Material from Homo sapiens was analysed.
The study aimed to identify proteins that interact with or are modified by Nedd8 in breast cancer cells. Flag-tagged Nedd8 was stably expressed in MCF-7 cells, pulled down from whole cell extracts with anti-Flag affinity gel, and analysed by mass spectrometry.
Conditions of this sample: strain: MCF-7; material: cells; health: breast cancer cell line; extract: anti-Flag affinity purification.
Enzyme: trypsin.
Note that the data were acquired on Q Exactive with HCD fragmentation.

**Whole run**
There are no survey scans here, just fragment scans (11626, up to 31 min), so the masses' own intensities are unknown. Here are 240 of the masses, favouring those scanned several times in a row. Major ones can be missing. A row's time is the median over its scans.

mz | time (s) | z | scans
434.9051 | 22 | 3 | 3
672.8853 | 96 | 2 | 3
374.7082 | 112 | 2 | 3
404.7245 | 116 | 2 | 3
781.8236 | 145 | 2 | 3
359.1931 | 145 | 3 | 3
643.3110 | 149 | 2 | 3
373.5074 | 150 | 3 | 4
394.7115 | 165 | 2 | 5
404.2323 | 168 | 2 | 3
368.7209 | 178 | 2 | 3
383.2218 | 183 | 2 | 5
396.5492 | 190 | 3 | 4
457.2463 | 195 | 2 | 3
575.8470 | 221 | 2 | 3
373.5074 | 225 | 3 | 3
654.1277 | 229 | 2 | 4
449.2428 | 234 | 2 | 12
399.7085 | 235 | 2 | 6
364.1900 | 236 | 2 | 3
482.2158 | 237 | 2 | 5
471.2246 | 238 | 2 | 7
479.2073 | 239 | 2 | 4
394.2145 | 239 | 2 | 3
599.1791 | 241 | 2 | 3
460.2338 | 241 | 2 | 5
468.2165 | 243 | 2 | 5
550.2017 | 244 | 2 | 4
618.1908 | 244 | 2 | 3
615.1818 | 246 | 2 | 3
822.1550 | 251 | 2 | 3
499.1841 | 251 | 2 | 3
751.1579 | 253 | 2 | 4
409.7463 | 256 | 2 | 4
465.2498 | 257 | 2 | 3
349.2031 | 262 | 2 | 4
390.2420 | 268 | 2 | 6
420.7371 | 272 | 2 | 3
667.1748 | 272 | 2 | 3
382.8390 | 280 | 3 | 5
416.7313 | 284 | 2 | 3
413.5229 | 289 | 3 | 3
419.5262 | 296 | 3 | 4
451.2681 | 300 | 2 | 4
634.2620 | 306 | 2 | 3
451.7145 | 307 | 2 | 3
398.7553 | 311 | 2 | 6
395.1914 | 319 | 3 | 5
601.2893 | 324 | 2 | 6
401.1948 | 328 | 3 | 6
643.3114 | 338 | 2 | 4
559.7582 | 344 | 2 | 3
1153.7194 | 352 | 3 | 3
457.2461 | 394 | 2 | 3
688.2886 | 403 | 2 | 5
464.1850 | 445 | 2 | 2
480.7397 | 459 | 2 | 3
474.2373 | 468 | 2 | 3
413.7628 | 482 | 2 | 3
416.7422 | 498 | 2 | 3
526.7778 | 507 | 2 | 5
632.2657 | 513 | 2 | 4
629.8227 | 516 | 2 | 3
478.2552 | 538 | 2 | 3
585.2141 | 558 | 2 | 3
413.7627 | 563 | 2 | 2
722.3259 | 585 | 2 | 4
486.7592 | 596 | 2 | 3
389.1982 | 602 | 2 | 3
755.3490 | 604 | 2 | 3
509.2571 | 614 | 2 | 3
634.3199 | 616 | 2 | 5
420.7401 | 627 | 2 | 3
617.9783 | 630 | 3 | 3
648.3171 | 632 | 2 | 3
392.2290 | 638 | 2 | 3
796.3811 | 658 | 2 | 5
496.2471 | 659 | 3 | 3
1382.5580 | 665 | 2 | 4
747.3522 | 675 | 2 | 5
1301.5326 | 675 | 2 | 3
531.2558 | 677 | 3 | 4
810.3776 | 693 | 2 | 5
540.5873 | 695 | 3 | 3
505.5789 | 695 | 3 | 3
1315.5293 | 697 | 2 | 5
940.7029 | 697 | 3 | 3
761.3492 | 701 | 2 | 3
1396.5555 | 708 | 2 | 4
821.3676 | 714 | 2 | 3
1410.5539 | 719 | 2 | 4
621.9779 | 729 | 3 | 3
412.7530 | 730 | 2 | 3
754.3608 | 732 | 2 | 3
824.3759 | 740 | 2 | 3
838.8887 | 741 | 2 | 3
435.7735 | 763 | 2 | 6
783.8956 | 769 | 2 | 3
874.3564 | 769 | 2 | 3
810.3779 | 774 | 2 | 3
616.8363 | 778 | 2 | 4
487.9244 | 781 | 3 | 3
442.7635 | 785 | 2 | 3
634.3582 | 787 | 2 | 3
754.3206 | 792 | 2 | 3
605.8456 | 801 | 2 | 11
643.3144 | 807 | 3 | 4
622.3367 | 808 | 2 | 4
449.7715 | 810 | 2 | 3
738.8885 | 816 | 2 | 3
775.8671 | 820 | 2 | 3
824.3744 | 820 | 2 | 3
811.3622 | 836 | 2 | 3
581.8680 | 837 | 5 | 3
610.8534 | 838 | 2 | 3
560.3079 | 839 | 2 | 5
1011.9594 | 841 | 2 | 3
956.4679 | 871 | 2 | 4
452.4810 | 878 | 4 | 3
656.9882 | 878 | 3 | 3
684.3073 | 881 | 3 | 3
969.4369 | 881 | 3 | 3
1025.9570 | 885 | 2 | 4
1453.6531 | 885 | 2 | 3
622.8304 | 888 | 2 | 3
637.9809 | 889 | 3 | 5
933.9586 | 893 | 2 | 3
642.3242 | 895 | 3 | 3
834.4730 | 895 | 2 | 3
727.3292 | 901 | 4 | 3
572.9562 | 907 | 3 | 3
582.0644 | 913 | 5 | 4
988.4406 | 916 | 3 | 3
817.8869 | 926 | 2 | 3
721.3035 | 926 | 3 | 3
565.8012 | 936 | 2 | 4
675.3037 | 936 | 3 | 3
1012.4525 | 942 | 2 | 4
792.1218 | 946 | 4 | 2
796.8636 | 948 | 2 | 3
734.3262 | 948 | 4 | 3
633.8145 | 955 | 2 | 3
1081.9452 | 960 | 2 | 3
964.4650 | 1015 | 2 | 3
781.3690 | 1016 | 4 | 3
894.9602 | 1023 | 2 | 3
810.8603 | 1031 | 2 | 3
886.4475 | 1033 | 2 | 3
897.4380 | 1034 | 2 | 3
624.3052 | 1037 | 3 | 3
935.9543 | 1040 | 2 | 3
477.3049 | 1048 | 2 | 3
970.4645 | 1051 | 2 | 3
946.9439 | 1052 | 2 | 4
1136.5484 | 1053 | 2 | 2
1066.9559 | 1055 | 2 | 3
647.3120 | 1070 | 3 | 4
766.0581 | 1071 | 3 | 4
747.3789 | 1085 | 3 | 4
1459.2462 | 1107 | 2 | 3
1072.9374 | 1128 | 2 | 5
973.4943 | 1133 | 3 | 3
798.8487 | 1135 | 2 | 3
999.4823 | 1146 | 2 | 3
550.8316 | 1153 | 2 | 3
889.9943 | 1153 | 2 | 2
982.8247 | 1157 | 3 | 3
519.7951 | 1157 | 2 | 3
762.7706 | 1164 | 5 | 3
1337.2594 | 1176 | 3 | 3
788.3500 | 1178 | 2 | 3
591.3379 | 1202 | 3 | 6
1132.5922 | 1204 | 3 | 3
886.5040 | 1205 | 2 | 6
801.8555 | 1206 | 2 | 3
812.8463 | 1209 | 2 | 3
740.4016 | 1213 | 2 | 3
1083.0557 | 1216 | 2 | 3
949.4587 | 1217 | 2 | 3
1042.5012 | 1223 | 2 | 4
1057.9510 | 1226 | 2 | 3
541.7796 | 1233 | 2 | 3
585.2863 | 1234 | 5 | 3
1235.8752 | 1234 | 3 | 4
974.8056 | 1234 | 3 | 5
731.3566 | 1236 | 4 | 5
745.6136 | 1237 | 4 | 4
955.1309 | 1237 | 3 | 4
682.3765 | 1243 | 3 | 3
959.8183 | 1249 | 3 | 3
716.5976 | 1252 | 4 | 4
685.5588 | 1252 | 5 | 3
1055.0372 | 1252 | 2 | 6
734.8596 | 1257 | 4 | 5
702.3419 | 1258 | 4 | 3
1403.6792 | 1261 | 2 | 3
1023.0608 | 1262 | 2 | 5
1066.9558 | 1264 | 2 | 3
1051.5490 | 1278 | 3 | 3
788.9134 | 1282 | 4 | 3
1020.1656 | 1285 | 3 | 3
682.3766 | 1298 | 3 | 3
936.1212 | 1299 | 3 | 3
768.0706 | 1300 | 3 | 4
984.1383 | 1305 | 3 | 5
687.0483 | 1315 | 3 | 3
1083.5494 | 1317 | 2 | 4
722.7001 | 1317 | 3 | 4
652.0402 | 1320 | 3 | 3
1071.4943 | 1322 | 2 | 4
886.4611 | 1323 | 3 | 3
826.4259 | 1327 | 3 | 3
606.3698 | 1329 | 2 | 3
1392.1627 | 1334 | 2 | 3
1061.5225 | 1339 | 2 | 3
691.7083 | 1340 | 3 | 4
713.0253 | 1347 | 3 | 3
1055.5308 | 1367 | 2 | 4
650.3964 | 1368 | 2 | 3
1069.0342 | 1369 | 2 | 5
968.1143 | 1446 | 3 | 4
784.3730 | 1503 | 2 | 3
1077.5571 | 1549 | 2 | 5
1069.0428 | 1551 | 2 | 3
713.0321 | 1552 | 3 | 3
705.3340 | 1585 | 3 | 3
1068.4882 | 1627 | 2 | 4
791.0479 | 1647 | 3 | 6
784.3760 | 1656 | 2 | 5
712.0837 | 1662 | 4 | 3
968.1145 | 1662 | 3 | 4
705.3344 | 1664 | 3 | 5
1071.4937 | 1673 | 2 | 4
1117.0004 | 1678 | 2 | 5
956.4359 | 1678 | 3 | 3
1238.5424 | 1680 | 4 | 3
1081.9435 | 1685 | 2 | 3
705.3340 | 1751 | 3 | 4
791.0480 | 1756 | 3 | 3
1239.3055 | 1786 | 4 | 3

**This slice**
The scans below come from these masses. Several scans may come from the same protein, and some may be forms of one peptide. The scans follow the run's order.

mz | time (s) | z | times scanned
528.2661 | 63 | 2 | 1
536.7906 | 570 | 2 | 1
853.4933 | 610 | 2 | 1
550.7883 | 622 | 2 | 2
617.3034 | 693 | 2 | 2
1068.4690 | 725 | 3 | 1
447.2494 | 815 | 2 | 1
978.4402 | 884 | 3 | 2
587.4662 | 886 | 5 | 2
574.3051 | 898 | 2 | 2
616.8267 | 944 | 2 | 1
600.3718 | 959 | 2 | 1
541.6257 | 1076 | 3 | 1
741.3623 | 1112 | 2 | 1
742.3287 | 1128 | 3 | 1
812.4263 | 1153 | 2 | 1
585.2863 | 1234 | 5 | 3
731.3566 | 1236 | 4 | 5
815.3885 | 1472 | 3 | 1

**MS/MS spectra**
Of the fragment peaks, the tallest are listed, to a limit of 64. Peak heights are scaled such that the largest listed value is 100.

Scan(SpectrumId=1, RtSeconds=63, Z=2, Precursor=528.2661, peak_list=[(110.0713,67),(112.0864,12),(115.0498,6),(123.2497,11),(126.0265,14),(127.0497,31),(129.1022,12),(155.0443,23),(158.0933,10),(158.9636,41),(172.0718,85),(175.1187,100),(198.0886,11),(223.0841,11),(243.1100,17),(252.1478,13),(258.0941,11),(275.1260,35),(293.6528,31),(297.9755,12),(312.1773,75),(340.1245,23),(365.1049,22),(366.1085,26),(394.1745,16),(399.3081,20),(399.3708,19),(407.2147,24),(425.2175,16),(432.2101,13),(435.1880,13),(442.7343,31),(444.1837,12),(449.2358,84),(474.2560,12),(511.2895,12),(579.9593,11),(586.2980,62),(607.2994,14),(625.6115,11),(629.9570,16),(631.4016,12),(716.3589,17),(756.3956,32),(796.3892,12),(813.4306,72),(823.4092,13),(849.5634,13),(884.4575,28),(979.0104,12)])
Top candidate: GNAGGLHHHR
Certainty: confident
Fragment ions: imm H (110.0713), imm R-NH3 (112.0864), internal-GG (115.0498), b2-NH3 (155.0443), y1-NH3 (158.0933), b2 (172.0718), y1 (175.1187), b3 (243.1100), internal-HH (275.1260), y2 (312.1773), b5-NH3 (340.1245), y7^2 (407.2147), y3-NH3 (432.2101), y8^2 (442.7343), y3 (449.2358), y4 (586.2980), b7 (607.2994), y6 (756.3956), y7-NH3 (796.3892), y7 (813.4306), y8 (884.4575)

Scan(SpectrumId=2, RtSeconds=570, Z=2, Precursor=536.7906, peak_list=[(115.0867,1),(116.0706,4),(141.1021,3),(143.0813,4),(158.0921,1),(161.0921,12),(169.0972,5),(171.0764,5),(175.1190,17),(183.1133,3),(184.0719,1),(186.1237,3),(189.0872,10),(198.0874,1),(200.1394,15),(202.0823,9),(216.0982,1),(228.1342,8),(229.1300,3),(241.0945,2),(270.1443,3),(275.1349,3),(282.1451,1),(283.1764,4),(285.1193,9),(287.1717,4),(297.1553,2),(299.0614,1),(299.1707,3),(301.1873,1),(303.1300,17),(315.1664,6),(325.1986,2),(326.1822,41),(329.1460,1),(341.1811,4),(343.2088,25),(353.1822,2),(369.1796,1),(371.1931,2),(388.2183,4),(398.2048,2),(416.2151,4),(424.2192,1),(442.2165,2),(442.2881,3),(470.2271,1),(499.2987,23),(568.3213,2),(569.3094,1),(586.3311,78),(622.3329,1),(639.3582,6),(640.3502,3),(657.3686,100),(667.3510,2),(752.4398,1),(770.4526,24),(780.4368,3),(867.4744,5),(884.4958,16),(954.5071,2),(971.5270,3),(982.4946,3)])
Top candidate: TSNLASGVPAR
Certainty: confident
Fragment ions: internal-PA-CO (141.1021), y1-NH3 (158.0921), a2 (161.0921), internal-PA (169.0972), b2-H2O (171.0764), y1 (175.1190), internal-SN-H2O (184.0719), b2 (189.0872), internal-ASG-H2O (198.0874), internal-NL-CO (200.1394), internal-SN (202.0823), internal-ASG (216.0982), internal-NL (228.1342), y2-NH3 (229.1300), a3 (275.1349), b3-H2O (285.1193), internal-SNL-H2O (297.1553), internal-NLA (299.1707), b3 (303.1300), internal-SNL (315.1664), y3-H2O (325.1986), y3-NH3 (326.1822), internal-SGVP (341.1811), y3 (343.2088), a4 (388.2183), b4-H2O (398.2048), b4 (416.2151), b5-NH3 (470.2271), y5 (499.2987), y6-H2O (568.3213), y6-NH3 (569.3094), y6 (586.3311), y7-H2O (639.3582), y7 (657.3686), y8-H2O (752.4398), y8 (770.4526), y9-NH3 (867.4744), y9 (884.4958), y10-NH3 (954.5071), y10 (971.5270)

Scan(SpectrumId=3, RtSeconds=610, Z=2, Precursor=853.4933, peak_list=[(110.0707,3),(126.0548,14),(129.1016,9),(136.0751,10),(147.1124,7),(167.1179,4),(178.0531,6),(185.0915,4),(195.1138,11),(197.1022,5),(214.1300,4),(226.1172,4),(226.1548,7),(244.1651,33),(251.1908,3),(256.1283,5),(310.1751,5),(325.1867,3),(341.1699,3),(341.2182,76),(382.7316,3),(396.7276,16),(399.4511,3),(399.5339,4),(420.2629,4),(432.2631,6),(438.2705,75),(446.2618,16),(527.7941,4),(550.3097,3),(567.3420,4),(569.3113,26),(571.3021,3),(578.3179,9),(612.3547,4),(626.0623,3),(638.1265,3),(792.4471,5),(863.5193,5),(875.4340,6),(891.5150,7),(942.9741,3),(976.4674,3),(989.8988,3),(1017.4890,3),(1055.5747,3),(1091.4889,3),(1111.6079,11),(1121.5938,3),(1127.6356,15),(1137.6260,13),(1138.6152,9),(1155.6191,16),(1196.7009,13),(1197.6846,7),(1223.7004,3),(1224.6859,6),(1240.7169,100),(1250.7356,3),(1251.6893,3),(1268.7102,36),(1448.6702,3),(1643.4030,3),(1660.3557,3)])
Top candidate: GRPK(cam)APQVYTIPPPK
Certainty: likely
Fragment ions: y1-H2O (129.1016), imm Y (136.0751), y1 (147.1124), internal-PP-CO (167.1179), internal-PP (195.1138), b2-NH3 (197.1022), b2 (214.1300), internal-PQ (226.1172), y2-H2O (226.1548), y2 (244.1651), internal-PQV (325.1867), y3 (341.2182), b7^2 (396.7276), y4-H2O (420.2629), y4 (438.2705), b8^2 (446.2618), b9^2 (527.7941), b5-NH3 (550.3097), b10-H2O^2 (569.3113), b10^2 (578.3179), b7 (792.4471), a8 (863.5193), b8 (891.5150), a10 (1127.6356), b10-H2O (1137.6260), b10 (1155.6191), a11 (1240.7169), b11-NH3 (1251.6893), b11 (1268.7102)

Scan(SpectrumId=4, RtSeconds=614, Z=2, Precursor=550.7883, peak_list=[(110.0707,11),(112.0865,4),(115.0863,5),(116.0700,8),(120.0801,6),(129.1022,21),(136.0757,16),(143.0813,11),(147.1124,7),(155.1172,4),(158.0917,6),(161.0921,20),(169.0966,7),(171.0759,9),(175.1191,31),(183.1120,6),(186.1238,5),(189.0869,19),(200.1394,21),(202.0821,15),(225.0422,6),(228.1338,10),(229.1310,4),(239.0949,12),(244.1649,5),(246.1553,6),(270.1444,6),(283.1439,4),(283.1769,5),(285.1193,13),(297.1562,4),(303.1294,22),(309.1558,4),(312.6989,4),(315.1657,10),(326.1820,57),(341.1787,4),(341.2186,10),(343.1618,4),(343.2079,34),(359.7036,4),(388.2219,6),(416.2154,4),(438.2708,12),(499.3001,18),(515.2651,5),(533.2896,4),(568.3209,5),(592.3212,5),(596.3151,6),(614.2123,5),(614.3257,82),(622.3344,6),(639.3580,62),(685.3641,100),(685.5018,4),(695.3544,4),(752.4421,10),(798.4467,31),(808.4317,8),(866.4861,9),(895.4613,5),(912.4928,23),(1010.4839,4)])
Compared with scan 2, this peptide measures about 28.00 Da heavier. The peaks in common include scan 2's b2, b3, b4, y1, y3 and y5. Shifted by that mass: that scan's y6 to 614.3257, y7 to 685.3641, y8 to 798.4467, y9 to 912.4928.
Top candidate: TSNLAS(fo)GVPAR
Certainty: probable
Fragment ions: imm R-NH3 (112.0865), y1-NH3 (158.0917), a2 (161.0921), internal-PA (169.0966), b2-H2O (171.0759), y1 (175.1191), b2 (189.0869), internal-NL-CO (200.1394), internal-SN (202.0821), internal-NL (228.1338), y2-NH3 (229.1310), y2 (246.1553), b3-H2O (285.1193), internal-SNL-H2O (297.1562), b3 (303.1294), internal-SNL (315.1657), y3-NH3 (326.1820), internal-AS(fo)GV (343.1618), y3 (343.2079), a4 (388.2219), b4 (416.2154), y5 (499.3001), y6-H2O (596.3151), y6 (614.3257), y7 (685.3641), y8 (798.4467), y9-NH3 (895.4613), y9 (912.4928)

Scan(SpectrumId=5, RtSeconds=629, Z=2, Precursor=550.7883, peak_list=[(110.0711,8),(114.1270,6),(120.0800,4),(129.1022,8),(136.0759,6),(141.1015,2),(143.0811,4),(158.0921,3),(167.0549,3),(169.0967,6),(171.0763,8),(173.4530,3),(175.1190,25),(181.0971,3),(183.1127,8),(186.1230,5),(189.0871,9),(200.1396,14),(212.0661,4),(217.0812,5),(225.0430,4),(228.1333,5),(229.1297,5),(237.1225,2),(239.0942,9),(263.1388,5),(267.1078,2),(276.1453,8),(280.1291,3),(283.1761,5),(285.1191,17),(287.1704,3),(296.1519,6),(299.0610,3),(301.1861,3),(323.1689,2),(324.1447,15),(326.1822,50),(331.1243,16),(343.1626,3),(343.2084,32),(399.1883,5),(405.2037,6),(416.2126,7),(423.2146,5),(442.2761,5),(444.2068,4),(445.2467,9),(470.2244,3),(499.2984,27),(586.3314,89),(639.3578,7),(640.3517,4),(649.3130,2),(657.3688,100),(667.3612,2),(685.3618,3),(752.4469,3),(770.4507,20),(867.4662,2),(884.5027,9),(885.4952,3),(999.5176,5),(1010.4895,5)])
Same precursor as scan 4 and at about the same time. A modification may sit on another residue here, which would move the fragments between the two sites. Shared peaks include scan 4's y1, y3 and y5.
Top candidate: TS(fo)NLASGVPAR
Certainty: likely
Other possibilities: (fo)-TSNLASGVPAR [unlikely]
Same sequence; the site is what is uncertain.
Fragment ions (best match): internal-PA-CO (141.1015), y1-NH3 (158.0921), internal-PA (169.0967), y1 (175.1190), a2 (189.0871), internal-NL-CO (200.1396), b2 (217.0812), internal-NL (228.1333), y2-NH3 (229.1297), y3-NH3 (326.1822), b3 (331.1243), internal-S(fo)NL (343.1626), y3 (343.2084), a4 (416.2126), y4 (442.2761), b4 (444.2068), y5 (499.2984), y6 (586.3314), y7-H2O (639.3578), y7 (657.3688), y8-H2O (752.4469), y8 (770.4507), y9-NH3 (867.4662), y9 (884.5027), y10 (999.5176)

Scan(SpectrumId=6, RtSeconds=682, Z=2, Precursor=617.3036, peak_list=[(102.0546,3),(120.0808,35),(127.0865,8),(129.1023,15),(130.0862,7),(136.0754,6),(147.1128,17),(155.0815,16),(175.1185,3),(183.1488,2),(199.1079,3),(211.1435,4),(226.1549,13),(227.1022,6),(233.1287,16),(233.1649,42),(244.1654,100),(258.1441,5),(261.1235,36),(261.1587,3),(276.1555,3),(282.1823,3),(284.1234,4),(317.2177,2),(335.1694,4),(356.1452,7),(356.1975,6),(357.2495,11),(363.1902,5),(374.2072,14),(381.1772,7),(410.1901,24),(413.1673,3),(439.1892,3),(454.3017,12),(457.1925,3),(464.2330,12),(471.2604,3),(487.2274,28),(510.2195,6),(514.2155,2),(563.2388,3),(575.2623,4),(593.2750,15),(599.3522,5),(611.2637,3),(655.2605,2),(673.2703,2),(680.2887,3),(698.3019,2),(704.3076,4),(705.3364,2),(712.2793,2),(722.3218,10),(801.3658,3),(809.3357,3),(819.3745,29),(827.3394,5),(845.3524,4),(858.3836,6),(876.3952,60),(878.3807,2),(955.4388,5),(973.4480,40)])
Top candidate: FIPGPEETSEK
Certainty: confident
Fragment ions: imm E (102.0546), imm F (120.0808), internal-PG-CO (127.0865), y1-H2O (129.1023), y1-NH3 (130.0862), y1 (147.1128), internal-PG (155.0815), internal-IP-CO (183.1488), internal-PE-CO (199.1079), internal-IP (211.1435), internal-PE (227.1022), a2 (233.1649), y2-H2O (258.1441), b2 (261.1587), y2 (276.1555), internal-GPE (284.1234), internal-PEE (356.1452), y3 (363.1902), internal-PGPE (381.1772), y7^2 (410.1901), internal-GPEE (413.1673), internal-PEET (457.1925), y4 (464.2330), y9^2 (487.2274), internal-PGPEE (510.2195), y5-H2O (575.2623), y5 (593.2750), internal-PGPEET (611.2637), internal-PEETSE (673.2703), y6-H2O (704.3076), y6 (722.3218), y7-H2O (801.3658), y7 (819.3745), y8-H2O (858.3836), y8 (876.3952), y9-H2O (955.4388), y9 (973.4480)

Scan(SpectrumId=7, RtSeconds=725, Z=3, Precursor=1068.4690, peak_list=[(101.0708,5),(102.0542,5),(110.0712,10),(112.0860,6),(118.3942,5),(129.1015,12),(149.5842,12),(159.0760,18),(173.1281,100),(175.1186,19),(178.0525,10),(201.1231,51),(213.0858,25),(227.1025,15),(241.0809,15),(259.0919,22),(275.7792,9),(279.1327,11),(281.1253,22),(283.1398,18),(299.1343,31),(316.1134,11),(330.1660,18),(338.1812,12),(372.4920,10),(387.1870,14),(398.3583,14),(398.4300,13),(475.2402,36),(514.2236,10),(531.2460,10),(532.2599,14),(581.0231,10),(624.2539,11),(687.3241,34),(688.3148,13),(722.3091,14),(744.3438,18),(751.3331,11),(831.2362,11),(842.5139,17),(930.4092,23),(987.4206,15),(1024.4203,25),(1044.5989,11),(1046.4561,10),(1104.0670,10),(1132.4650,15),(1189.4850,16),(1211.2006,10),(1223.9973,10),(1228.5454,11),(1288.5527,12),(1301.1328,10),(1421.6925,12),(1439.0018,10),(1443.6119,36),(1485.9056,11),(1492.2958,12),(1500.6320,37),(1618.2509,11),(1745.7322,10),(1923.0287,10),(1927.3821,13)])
Top candidate: unassigned

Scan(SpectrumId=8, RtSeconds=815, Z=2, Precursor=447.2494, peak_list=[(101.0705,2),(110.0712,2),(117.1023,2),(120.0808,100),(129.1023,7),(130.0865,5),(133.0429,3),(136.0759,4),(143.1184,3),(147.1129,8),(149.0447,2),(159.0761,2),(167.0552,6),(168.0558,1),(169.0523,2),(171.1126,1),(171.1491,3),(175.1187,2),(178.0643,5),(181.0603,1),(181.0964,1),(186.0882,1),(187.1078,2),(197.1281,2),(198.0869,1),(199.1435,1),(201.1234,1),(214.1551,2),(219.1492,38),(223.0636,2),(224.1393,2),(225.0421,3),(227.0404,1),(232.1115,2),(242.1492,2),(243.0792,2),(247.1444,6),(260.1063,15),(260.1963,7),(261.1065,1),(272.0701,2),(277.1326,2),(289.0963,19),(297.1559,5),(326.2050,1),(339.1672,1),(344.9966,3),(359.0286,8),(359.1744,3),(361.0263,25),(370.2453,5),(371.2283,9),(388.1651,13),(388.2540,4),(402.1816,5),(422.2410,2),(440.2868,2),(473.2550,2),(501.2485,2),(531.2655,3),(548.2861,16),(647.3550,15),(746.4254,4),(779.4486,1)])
Top candidate: FVVC(cam)QLK
Certainty: confident
Fragment ions: imm Q (101.0705), imm F (120.0808), y1-H2O (129.1023), y1-NH3 (130.0865), imm C(cam) (133.0429), y1 (147.1129), internal-VV-CO (171.1491), internal-VV (199.1435), internal-QL-CO (214.1551), a2 (219.1492), internal-VC(cam)-CO (232.1115), internal-QL (242.1492), b2 (247.1444), internal-VC(cam) (260.1063), y2 (260.1963), internal-C(cam)Q (289.0963), internal-VVC(cam) (359.1744), y3-H2O (370.2453), y3-NH3 (371.2283), internal-VC(cam)Q (388.1651), y3 (388.2540), internal-C(cam)QL (402.1816), internal-VC(cam)QL (501.2485), y4-NH3 (531.2655), y4 (548.2861), y5 (647.3550), y6 (746.4254)

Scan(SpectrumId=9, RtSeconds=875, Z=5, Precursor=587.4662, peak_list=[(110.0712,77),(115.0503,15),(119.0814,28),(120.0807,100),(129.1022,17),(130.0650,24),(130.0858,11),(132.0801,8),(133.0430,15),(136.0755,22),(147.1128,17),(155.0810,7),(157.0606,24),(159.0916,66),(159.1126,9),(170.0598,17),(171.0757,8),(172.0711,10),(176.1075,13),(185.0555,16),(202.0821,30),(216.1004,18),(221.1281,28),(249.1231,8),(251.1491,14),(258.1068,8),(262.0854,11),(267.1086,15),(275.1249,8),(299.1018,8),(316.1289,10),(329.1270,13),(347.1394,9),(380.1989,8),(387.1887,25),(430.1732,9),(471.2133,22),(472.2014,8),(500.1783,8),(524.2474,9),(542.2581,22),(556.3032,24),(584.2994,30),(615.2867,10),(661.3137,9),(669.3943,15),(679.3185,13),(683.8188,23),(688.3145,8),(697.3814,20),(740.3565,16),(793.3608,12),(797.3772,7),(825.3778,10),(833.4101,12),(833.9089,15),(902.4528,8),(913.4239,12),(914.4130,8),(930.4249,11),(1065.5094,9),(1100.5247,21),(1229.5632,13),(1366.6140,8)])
Top candidate: SNWEAGNTFTC(cam)SVLHEGLHNHHT(fo)EK
Certainty: probable
Fragment ions: imm H (110.0712), imm F (120.0807), y1-H2O (129.1022), y1-NH3 (130.0858), imm C(cam) (133.0430), y1 (147.1128), imm W (159.0916), internal-GN (172.0711), b2-NH3 (185.0555), b2 (202.0821), internal-TF-CO (221.1281), internal-TF (249.1231), internal-LH (251.1491), internal-EAG (258.1068), internal-TC(cam) (262.0854), internal-HE (267.1086), internal-HH (275.1249), internal-WE (316.1289), internal-C(cam)SV-H2O (329.1270), internal-C(cam)SV (347.1394), y3-H2O (387.1887), internal-NWE (430.1732), b4-NH3 (500.1783), y4-H2O (524.2474), y4 (542.2581), y10^2 (615.2867), y5-H2O (661.3137), y5 (679.3185), y11^2 (683.8188), y12^2 (740.3565), y6 (793.3608), y14^2 (833.4101), y14^2 isotope (833.9089), y15^2 (913.4239), y7 (930.4249), y9 (1100.5247), y10 (1229.5632), y11 (1366.6140)

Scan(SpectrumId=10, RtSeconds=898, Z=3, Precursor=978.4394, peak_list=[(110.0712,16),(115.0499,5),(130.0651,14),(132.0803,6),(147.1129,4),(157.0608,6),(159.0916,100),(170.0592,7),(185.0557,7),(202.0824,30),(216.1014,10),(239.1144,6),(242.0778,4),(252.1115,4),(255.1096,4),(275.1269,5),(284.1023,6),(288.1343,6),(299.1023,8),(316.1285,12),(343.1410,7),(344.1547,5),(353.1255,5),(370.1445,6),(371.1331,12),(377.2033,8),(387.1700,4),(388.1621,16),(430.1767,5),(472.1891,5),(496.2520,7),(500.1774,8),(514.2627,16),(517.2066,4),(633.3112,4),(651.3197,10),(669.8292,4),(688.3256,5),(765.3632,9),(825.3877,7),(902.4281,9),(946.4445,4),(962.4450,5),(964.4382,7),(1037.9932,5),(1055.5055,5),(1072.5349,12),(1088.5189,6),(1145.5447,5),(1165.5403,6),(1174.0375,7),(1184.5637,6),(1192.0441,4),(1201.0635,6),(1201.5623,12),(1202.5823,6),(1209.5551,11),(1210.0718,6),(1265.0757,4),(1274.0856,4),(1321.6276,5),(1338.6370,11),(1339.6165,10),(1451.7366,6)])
Top candidate: SNWEAGNTFTC(cam)S(fo)VLHEGLHNHHTEK
Certainty: possible
Other possibilities: SNWEAGNTFT(fo)C(cam)SVLHEGLHNHHTEK [unlikely]; SNWEAGNT(fo)FTC(cam)SVLHEGLHNHHTEK [unlikely]
Same sequence; the site is what is uncertain.
Fragment ions (best match): imm H (110.0712), y1 (147.1129), imm W (159.0916), b2-NH3 (185.0557), b2 (202.0824), internal-HT (239.1144), internal-HN (252.1115), internal-HH (275.1269), internal-WE-CO (288.1343), internal-WE (316.1285), internal-AGNT (344.1547), b3-H2O (370.1445), b3-NH3 (371.1331), y3 (377.2033), internal-WEA (387.1700), b3 (388.1621), y4-H2O (496.2520), b4-NH3 (500.1774), y4 (514.2627), b4 (517.2066), y5-H2O (633.3112), y5 (651.3197), y11^2 (669.8292), y6 (765.3632), y7 (902.4281), y9-NH3 (1055.5055), y9 (1072.5349), y10-NH3 (1184.5637), y10 (1201.5623), y22-NH3^2 (1265.0757), y11-NH3 (1321.6276), y11 (1338.6370), y12 (1451.7366)

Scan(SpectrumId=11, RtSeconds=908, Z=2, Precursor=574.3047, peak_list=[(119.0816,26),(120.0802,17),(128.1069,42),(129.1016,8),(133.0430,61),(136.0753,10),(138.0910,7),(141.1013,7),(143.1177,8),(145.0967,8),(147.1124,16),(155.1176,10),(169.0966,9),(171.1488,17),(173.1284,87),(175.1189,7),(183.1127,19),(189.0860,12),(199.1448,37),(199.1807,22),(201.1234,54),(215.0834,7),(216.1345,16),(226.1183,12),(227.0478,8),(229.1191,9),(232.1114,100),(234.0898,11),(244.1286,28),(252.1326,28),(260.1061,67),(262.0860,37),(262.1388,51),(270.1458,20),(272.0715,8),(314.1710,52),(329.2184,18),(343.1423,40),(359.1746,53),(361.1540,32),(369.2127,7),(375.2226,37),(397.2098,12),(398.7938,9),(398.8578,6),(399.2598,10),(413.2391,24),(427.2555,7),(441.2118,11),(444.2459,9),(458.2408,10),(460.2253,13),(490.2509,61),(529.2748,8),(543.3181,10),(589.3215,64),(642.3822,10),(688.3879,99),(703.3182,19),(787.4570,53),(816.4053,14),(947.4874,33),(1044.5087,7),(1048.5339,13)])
Top candidate: VTC(cam)VVVDIS(fo)K
Certainty: probable
Fragment ions: y1-H2O (129.1016), imm C(cam) (133.0430), y1 (147.1124), internal-VV-CO (171.1488), a2 (173.1284), b2-H2O (183.1127), internal-VV (199.1448), b2 (201.1234), internal-DI (229.1191), internal-C(cam)V-CO (232.1114), internal-TC(cam)-CO (234.0898), y2-H2O (244.1286), internal-C(cam)V (260.1061), internal-TC(cam) (262.0860), y2 (262.1388), internal-VVD (314.1710), b3-H2O (343.1423), internal-C(cam)VV (359.1746), b3 (361.1540), y3 (375.2226), internal-VVVD (413.2391), internal-VVDI (427.2555), internal-C(cam)VVV (458.2408), b4 (460.2253), y4 (490.2509), y5 (589.3215), y6 (688.3879), y7 (787.4570), y8 (947.4874), y9 (1048.5339)

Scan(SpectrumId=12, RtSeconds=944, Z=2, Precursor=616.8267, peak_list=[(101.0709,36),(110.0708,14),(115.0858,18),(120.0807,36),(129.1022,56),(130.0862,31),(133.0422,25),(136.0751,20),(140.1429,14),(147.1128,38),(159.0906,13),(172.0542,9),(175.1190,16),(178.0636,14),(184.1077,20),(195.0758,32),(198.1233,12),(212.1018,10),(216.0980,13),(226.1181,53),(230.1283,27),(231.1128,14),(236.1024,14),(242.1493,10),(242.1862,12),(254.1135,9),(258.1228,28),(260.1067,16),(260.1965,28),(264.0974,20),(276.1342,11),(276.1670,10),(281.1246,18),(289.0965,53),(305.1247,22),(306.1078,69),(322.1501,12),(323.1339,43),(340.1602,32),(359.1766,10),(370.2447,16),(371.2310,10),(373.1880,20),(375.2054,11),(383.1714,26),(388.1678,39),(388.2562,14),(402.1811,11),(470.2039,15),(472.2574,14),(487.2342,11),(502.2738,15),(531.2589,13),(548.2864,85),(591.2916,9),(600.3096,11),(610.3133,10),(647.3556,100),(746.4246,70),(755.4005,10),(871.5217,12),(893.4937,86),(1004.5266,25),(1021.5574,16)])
Relative to scan 8, this peptide measures about 339.15 Da heavier. Recurring here: that scan's y1, y2, y3, y4, y5 and y6.
Top candidate: NPQFVVC(cam)QLK
Certainty: confident
Fragment ions: imm Q (101.0709), imm F (120.0807), y1-H2O (129.1022), y1-NH3 (130.0862), imm C(cam) (133.0422), y1 (147.1128), a2 (184.1077), b2-NH3 (195.0758), internal-PQ-CO (198.1233), b2 (212.1018), internal-PQ (226.1181), internal-QL (242.1493), y2-H2O (242.1862), internal-VC(cam) (260.1067), y2 (260.1965), internal-QF (276.1342), internal-C(cam)Q (289.0965), b3-H2O (322.1501), b3-NH3 (323.1339), b3 (340.1602), internal-VVC(cam) (359.1766), y3-H2O (370.2447), y3-NH3 (371.2310), internal-PQF (373.1880), internal-QFV (375.2054), internal-VC(cam)Q (388.1678), y3 (388.2562), internal-C(cam)QL (402.1811), b4-NH3 (470.2039), internal-PQFV (472.2574), b4 (487.2342), y4-NH3 (531.2589), y4 (548.2864), y5 (647.3556), y6 (746.4246), y7 (893.4937), y8-NH3 (1004.5266), y8 (1021.5574)

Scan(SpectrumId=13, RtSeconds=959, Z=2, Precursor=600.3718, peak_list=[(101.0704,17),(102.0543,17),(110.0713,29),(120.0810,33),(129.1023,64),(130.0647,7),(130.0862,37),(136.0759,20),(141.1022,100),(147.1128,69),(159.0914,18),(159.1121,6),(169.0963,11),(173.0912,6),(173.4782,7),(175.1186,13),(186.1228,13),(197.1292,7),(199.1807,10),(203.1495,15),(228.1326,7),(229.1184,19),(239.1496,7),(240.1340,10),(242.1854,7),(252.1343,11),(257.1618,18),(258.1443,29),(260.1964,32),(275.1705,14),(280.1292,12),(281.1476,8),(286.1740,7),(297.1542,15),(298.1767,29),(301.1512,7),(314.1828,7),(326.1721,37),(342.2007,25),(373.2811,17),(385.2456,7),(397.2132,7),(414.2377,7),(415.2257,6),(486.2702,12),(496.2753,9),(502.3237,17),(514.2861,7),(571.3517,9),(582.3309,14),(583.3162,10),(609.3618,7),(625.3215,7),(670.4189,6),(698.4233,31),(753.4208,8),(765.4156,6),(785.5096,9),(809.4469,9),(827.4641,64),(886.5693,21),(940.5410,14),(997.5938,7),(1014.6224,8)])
Top candidate: QKSIQIELLK
Certainty: confident
Fragment ions: a1 (101.0704), imm E (102.0543), y1-H2O (129.1023), y1-NH3 (130.0862), y1 (147.1128), b2-H2O (239.1496), b2-NH3 (240.1340), y2-H2O (242.1854), b2 (257.1618), y2 (260.1964), y3 (373.2811), b7^2 (414.2377), y4 (502.3237), b6 (698.4233), b7-H2O (809.4469), b7 (827.4641), b8 (940.5410)

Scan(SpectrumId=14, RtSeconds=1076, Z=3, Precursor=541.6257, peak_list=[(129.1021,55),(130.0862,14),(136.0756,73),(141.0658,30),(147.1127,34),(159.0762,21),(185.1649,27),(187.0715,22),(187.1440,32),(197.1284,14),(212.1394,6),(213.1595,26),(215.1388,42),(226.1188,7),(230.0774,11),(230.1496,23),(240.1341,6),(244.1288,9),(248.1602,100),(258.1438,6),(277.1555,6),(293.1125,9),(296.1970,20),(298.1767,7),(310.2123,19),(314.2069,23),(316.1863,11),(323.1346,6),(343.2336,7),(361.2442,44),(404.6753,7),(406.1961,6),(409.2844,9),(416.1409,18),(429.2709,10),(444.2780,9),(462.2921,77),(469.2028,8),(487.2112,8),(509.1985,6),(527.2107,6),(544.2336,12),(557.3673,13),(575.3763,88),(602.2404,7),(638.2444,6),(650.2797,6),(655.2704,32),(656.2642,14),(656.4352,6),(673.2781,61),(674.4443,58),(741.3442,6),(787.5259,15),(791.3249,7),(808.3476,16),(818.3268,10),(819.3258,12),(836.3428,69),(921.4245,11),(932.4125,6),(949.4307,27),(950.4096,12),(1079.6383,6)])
Top candidate: ADNDKEYLVLTLTK
Certainty: confident
Fragment ions: y1-H2O (129.1021), y1-NH3 (130.0862), imm Y (136.0756), y1 (147.1127), a2 (159.0762), internal-LV-CO (185.1649), b2 (187.0715), internal-LT-CO (187.1440), internal-LT-H2O (197.1284), internal-LV (213.1595), internal-LT (215.1388), internal-DN (230.0774), y2-H2O (230.1496), internal-KE-H2O (240.1341), internal-DK (244.1288), y2 (248.1602), internal-KE (258.1438), internal-YL (277.1555), internal-EY (293.1125), internal-VLT-H2O (296.1970), internal-TLT-H2O (298.1767), internal-VLT (314.2069), internal-TLT (316.1863), y3-H2O (343.2336), y3 (361.2442), internal-EYL (406.1961), b4 (416.1409), internal-LTLT (429.2709), y4-H2O (444.2780), y4 (462.2921), internal-NDKE (487.2112), b5-NH3 (527.2107), b5 (544.2336), y5-H2O (557.3673), y5 (575.3763), b6-H2O (655.2704), y6-H2O (656.4352), b6 (673.2781), y6 (674.4443), y7 (787.5259), a7 (808.3476), b7-H2O (818.3268), b7 (836.3428), a8 (921.4245), b8 (949.4307), y9 (1079.6383)

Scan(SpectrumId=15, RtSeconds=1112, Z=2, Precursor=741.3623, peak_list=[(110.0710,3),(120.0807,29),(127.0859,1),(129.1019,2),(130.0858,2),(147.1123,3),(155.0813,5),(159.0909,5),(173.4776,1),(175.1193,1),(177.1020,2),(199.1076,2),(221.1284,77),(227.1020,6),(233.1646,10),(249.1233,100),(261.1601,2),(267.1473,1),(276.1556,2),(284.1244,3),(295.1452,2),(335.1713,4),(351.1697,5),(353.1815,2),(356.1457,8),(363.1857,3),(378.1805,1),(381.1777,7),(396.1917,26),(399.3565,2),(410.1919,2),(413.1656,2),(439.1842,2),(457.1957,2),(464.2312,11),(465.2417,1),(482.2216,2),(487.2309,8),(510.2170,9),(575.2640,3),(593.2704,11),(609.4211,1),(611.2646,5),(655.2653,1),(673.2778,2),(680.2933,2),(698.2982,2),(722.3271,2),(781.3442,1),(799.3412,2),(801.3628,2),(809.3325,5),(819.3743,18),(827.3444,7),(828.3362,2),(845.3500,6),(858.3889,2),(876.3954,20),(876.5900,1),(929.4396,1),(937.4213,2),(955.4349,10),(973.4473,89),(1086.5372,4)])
Compared with scan 6, the neutral mass is about 248.12 Da heavier. The peaks in common include scan 6's y4, y5, y6, y7, y7^2, y8, y9 and y9^2.
Top candidate: TFFIPGPEETSEK
Certainty: confident
Fragment ions: imm F (120.0807), internal-PG-CO (127.0859), y1-H2O (129.1019), y1-NH3 (130.0858), y1 (147.1123), internal-PG (155.0813), internal-PE-CO (199.1076), a2 (221.1284), internal-PE (227.1020), internal-FI-CO (233.1646), b2 (249.1233), internal-FI (261.1601), internal-FF-CO (267.1473), y2 (276.1556), internal-GPE (284.1244), internal-FF (295.1452), internal-PEE (356.1457), y3 (363.1857), b3-H2O (378.1805), internal-PGPE (381.1777), b3 (396.1917), y7^2 (410.1919), internal-GPEE (413.1656), internal-PEET (457.1957), y4 (464.2312), y9^2 (487.2309), internal-PGPEE (510.2170), y5-H2O (575.2640), y5 (593.2704), internal-PGPEET (611.2646), y6 (722.3271), y7-H2O (801.3628), y7 (819.3743), y8-H2O (858.3889), y8 (876.3954), y9-H2O (955.4349), y9 (973.4473), y10 (1086.5372)

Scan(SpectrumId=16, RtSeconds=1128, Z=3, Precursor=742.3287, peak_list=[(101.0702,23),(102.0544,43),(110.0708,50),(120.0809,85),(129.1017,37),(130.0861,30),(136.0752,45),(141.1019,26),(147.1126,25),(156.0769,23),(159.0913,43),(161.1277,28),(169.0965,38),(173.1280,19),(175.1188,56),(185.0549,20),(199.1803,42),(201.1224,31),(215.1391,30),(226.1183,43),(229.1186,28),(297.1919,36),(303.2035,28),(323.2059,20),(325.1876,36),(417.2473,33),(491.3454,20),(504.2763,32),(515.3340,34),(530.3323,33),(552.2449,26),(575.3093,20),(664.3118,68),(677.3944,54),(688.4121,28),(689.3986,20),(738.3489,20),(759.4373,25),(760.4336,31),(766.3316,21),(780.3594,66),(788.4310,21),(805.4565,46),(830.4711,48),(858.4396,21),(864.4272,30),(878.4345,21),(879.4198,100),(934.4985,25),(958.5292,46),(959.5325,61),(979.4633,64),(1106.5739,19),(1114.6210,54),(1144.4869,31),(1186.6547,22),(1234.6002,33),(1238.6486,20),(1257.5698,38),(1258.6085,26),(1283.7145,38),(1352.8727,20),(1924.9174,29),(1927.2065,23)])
Top candidate: VEN(deam)GSLC(cam)DQEIDSIC(cam)SIER
Certainty: probable
Other possibilities: VENGSLC(cam)DQ(deam)EIDSIC(cam)SIER [unlikely]
Fragment ions (best match): imm Q (101.0702), imm E (102.0544), y1 (175.1188), a2 (201.1224), b2 (229.1186), y3 (417.2473), y4 (504.2763), y5 (664.3118), y7 (864.4272), y8 (979.4633)

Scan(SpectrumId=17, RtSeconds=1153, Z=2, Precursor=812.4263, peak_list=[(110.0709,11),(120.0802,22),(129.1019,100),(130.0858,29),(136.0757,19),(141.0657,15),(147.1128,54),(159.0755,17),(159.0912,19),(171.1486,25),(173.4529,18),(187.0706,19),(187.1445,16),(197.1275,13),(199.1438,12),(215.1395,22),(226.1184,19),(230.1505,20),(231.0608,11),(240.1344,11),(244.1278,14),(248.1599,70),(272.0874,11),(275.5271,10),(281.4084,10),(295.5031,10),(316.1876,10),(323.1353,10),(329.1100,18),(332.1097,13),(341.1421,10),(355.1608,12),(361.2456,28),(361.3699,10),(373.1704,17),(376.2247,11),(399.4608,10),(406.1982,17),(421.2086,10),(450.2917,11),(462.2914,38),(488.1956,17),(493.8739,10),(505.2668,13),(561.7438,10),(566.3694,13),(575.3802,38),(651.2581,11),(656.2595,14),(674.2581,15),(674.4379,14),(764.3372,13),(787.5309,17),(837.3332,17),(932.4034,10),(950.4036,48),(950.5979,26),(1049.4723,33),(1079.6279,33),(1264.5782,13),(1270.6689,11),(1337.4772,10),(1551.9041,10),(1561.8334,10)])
Relative to scan 14, the neutral mass is about 0.98 Da heavier. Shared peaks include that scan's y1, y2, y3, y4, y5, y6, y7 and y9. Moved by the same mass: that scan's b6 to 674.2581, b7 to 837.3332, b8 to 950.4036.
Top candidate: ADN(deam)DKEYLVLTLTK
Certainty: confident
Fragment ions: y1-H2O (129.1019), y1-NH3 (130.0858), imm Y (136.0757), y1 (147.1128), a2 (159.0755), b2 (187.0706), internal-LT-CO (187.1445), internal-LT-H2O (197.1275), internal-LT (215.1395), y2-H2O (230.1505), internal-DN(deam) (231.0608), internal-DK (244.1278), y2 (248.1599), internal-TLT (316.1876), internal-DKE-H2O (355.1608), y3 (361.2456), internal-DKE (373.1704), internal-YLV (376.2247), internal-EYL (406.1982), internal-KEY (421.2086), y4 (462.2914), internal-N(deam)DKE (488.1956), internal-EYLV (505.2668), y5 (575.3802), b6-H2O (656.2595), b6 (674.2581), y6 (674.4379), y7 (787.5309), b7 (837.3332), b8-H2O (932.4034), b8 (950.4036), y8 (950.5979), b9 (1049.4723), y9 (1079.6279)

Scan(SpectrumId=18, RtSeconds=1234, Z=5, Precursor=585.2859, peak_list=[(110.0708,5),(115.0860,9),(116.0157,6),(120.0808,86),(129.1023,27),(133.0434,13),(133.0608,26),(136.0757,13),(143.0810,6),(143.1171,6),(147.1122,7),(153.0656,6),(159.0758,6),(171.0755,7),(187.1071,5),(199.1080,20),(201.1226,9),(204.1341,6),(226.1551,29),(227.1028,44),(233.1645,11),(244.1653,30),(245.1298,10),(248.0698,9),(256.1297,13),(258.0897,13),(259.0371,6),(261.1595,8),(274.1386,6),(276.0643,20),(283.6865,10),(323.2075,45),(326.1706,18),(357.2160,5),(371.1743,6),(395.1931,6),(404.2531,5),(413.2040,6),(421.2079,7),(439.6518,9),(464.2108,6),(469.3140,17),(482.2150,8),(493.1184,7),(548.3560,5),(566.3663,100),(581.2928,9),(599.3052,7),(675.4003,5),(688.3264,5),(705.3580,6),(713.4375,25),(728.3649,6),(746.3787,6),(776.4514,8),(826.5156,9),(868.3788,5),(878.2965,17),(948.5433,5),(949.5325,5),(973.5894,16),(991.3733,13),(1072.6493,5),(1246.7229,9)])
Top candidate: DC(cam)GC(cam)KPC(cam)IC(cam)TVPEVSSVFIFPPKPK
Certainty: confident
Fragment ions: imm F (120.0808), y1-H2O (129.1023), imm C(cam) (133.0434), y1 (147.1122), internal-VS (187.1071), internal-PE-CO (199.1080), internal-TV (201.1226), y2-H2O (226.1551), internal-PE (227.1028), internal-FI-CO (233.1645), y2 (244.1653), internal-FP (245.1298), a2 (248.0698), internal-VSS-H2O (256.1297), internal-PC(cam) (258.0897), internal-FI (261.1595), internal-VSS (274.1386), b2 (276.0643), y5^2 (283.6865), internal-PPK (323.2075), internal-VPE (326.1706), y6^2 (357.2160), internal-PC(cam)I (371.1743), internal-PEVS (413.2040), internal-SSVF (421.2079), b7^2 (439.6518), y4 (469.3140), b4 (493.1184), y5 (566.3663), internal-PEVSSV (599.3052), y6 (713.4375), y7 (826.5156), b7 (878.2965), y8 (973.5894), b8 (991.3733), y9 (1072.6493), y11 (1246.7229)

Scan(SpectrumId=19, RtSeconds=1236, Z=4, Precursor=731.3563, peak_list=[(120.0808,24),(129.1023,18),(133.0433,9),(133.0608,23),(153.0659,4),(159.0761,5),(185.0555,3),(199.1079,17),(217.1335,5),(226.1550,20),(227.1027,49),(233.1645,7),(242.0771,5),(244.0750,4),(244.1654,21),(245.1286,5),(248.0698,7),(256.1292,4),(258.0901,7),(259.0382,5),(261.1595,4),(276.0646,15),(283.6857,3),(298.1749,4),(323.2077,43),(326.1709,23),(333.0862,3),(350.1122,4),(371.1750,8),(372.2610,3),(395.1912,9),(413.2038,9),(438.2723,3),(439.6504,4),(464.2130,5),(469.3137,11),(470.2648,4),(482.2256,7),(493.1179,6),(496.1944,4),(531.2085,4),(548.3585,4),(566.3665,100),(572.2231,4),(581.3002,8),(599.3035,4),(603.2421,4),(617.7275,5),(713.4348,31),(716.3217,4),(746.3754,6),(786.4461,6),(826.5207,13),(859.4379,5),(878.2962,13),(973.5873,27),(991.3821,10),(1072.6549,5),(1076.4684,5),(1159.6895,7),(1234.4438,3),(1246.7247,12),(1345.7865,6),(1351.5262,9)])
Same neutral mass as scan 18, in a different charge state and at about the same time. Shared peaks include that scan's y4, y5, y5^2, y6, y7, y8, y9 and y11.
Top candidate: DC(cam)GC(cam)KPC(cam)IC(cam)TVPEVSSVFIFPPKPK
Certainty: confident
Fragment ions: imm F (120.0808), y1-H2O (129.1023), imm C(cam) (133.0433), internal-PE-CO (199.1079), internal-FP-CO (217.1335), y2-H2O (226.1550), internal-PE (227.1027), internal-FI-CO (233.1645), y2 (244.1654), internal-FP (245.1286), a2 (248.0698), internal-PC(cam) (258.0901), internal-FI (261.1595), b2 (276.0646), y5^2 (283.6857), internal-TVP (298.1749), internal-PPK (323.2077), internal-VPE (326.1709), b3 (333.0862), internal-PC(cam)I (371.1750), y3 (372.2610), internal-PEVS (413.2038), b7^2 (439.6504), y4 (469.3137), b4 (493.1179), b8^2 (496.1944), internal-PC(cam)IC(cam) (531.2085), y5 (566.3665), internal-PEVSSV (599.3035), b10-H2O^2 (617.7275), y6 (713.4348), y14^2 (786.4461), y7 (826.5207), b7 (878.2962), y8 (973.5873), b8 (991.3821), y9 (1072.6549), y10 (1159.6895), b10-H2O (1234.4438), y11 (1246.7247), y12 (1345.7865), b11 (1351.5262)

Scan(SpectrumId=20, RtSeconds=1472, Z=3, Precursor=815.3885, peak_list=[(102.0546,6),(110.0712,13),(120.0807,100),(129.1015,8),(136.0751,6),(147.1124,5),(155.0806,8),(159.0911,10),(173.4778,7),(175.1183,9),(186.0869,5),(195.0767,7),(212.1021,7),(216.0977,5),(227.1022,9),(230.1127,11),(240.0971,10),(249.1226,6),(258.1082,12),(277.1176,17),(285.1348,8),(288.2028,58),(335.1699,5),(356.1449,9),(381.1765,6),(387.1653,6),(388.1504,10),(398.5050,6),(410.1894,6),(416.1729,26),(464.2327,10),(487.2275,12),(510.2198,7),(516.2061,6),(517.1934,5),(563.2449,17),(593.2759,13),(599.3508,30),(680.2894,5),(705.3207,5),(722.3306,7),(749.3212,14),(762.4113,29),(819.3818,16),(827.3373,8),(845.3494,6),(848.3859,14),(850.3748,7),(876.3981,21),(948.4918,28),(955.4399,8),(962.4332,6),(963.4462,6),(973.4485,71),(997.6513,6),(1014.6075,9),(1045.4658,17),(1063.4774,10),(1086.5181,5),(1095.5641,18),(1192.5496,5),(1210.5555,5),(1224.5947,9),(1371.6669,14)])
Top candidate: MFHFWVNTFFIPGPEETSEK at M+1
Certainty: confident
Fragment ions: imm E (102.0546), imm H (110.0712), imm F (120.0807), y1-H2O (129.1015), y1 (147.1124), internal-PG (155.0806), imm W (159.0911), internal-NT (216.0977), internal-PE (227.1022), internal-TF (249.1226), internal-FH (285.1348), internal-PEE (356.1449), internal-PGPE (381.1765), y7^2 (410.1894), b3 (416.1729), y4 (464.2327), y9^2 (487.2275), internal-PGPEE (510.2198), b4 (563.2449), y5 (593.2759), y6 (722.3306), b5 (749.3212), y7 (819.3818), b6 (848.3859), y8 (876.3981), y9-H2O (955.4399), b7 (962.4332), y9 (973.4485), b8-H2O (1045.4658), b8 (1063.4774), y10 (1086.5181), b9-H2O (1192.5496), b9 (1210.5555)

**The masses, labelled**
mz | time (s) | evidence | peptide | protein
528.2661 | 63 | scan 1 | GNAGGLHHHR | RPL27A
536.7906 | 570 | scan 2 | TSNLASGVPAR | -
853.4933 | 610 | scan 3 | GRPK(cam)APQVYTIPPPK (uncertain) | -
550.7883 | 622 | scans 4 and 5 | TSNLAS(fo)GVPAR | -
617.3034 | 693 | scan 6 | FIPGPEETSEK | PTEN
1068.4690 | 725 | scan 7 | unlabelled | -
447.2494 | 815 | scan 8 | FVVC(cam)QLK | PTEN
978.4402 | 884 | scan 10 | SNWEAGNTFTC(cam)S(fo)VLHEGLHNHHTEK (site uncertain) | -
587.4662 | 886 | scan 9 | SNWEAGNTFTC(cam)SVLHEGLHNHHT(fo)EK | -
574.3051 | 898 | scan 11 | VTC(cam)VVVDIS(fo)K | -
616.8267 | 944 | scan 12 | NPQFVVC(cam)QLK | PTEN
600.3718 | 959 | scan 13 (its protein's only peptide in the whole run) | QKSIQIELLK | LRRCC1 (rests on one peptide)
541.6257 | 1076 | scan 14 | ADNDKEYLVLTLTK | PTEN
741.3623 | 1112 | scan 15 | TFFIPGPEETSEK | PTEN
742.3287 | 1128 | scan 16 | VEN(deam)GSLC(cam)DQEIDSIC(cam)SIER | PTEN
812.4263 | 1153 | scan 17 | ADN(deam)DKEYLVLTLTK | PTEN
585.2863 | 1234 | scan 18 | DC(cam)GC(cam)KPC(cam)IC(cam)TVPEVSSVFIFPPKPK | -
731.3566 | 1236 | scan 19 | DC(cam)GC(cam)KPC(cam)IC(cam)TVPEVSSVFIFPPKPK | -
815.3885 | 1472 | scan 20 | MFHFWVNTFFIPGPEETSEK at M+1 | PTEN

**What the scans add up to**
- Scans 6, 8, 12, 14, 15, 16, 17 and 20: 7 peptides of Phosphatidylinositol 3,4,5-trisphosphate 3-phosphatase and dual-specificity protein phosphatase PTEN (PTEN, P60484). These scans cover residues 212-221 and 270-322 of its 403 residues.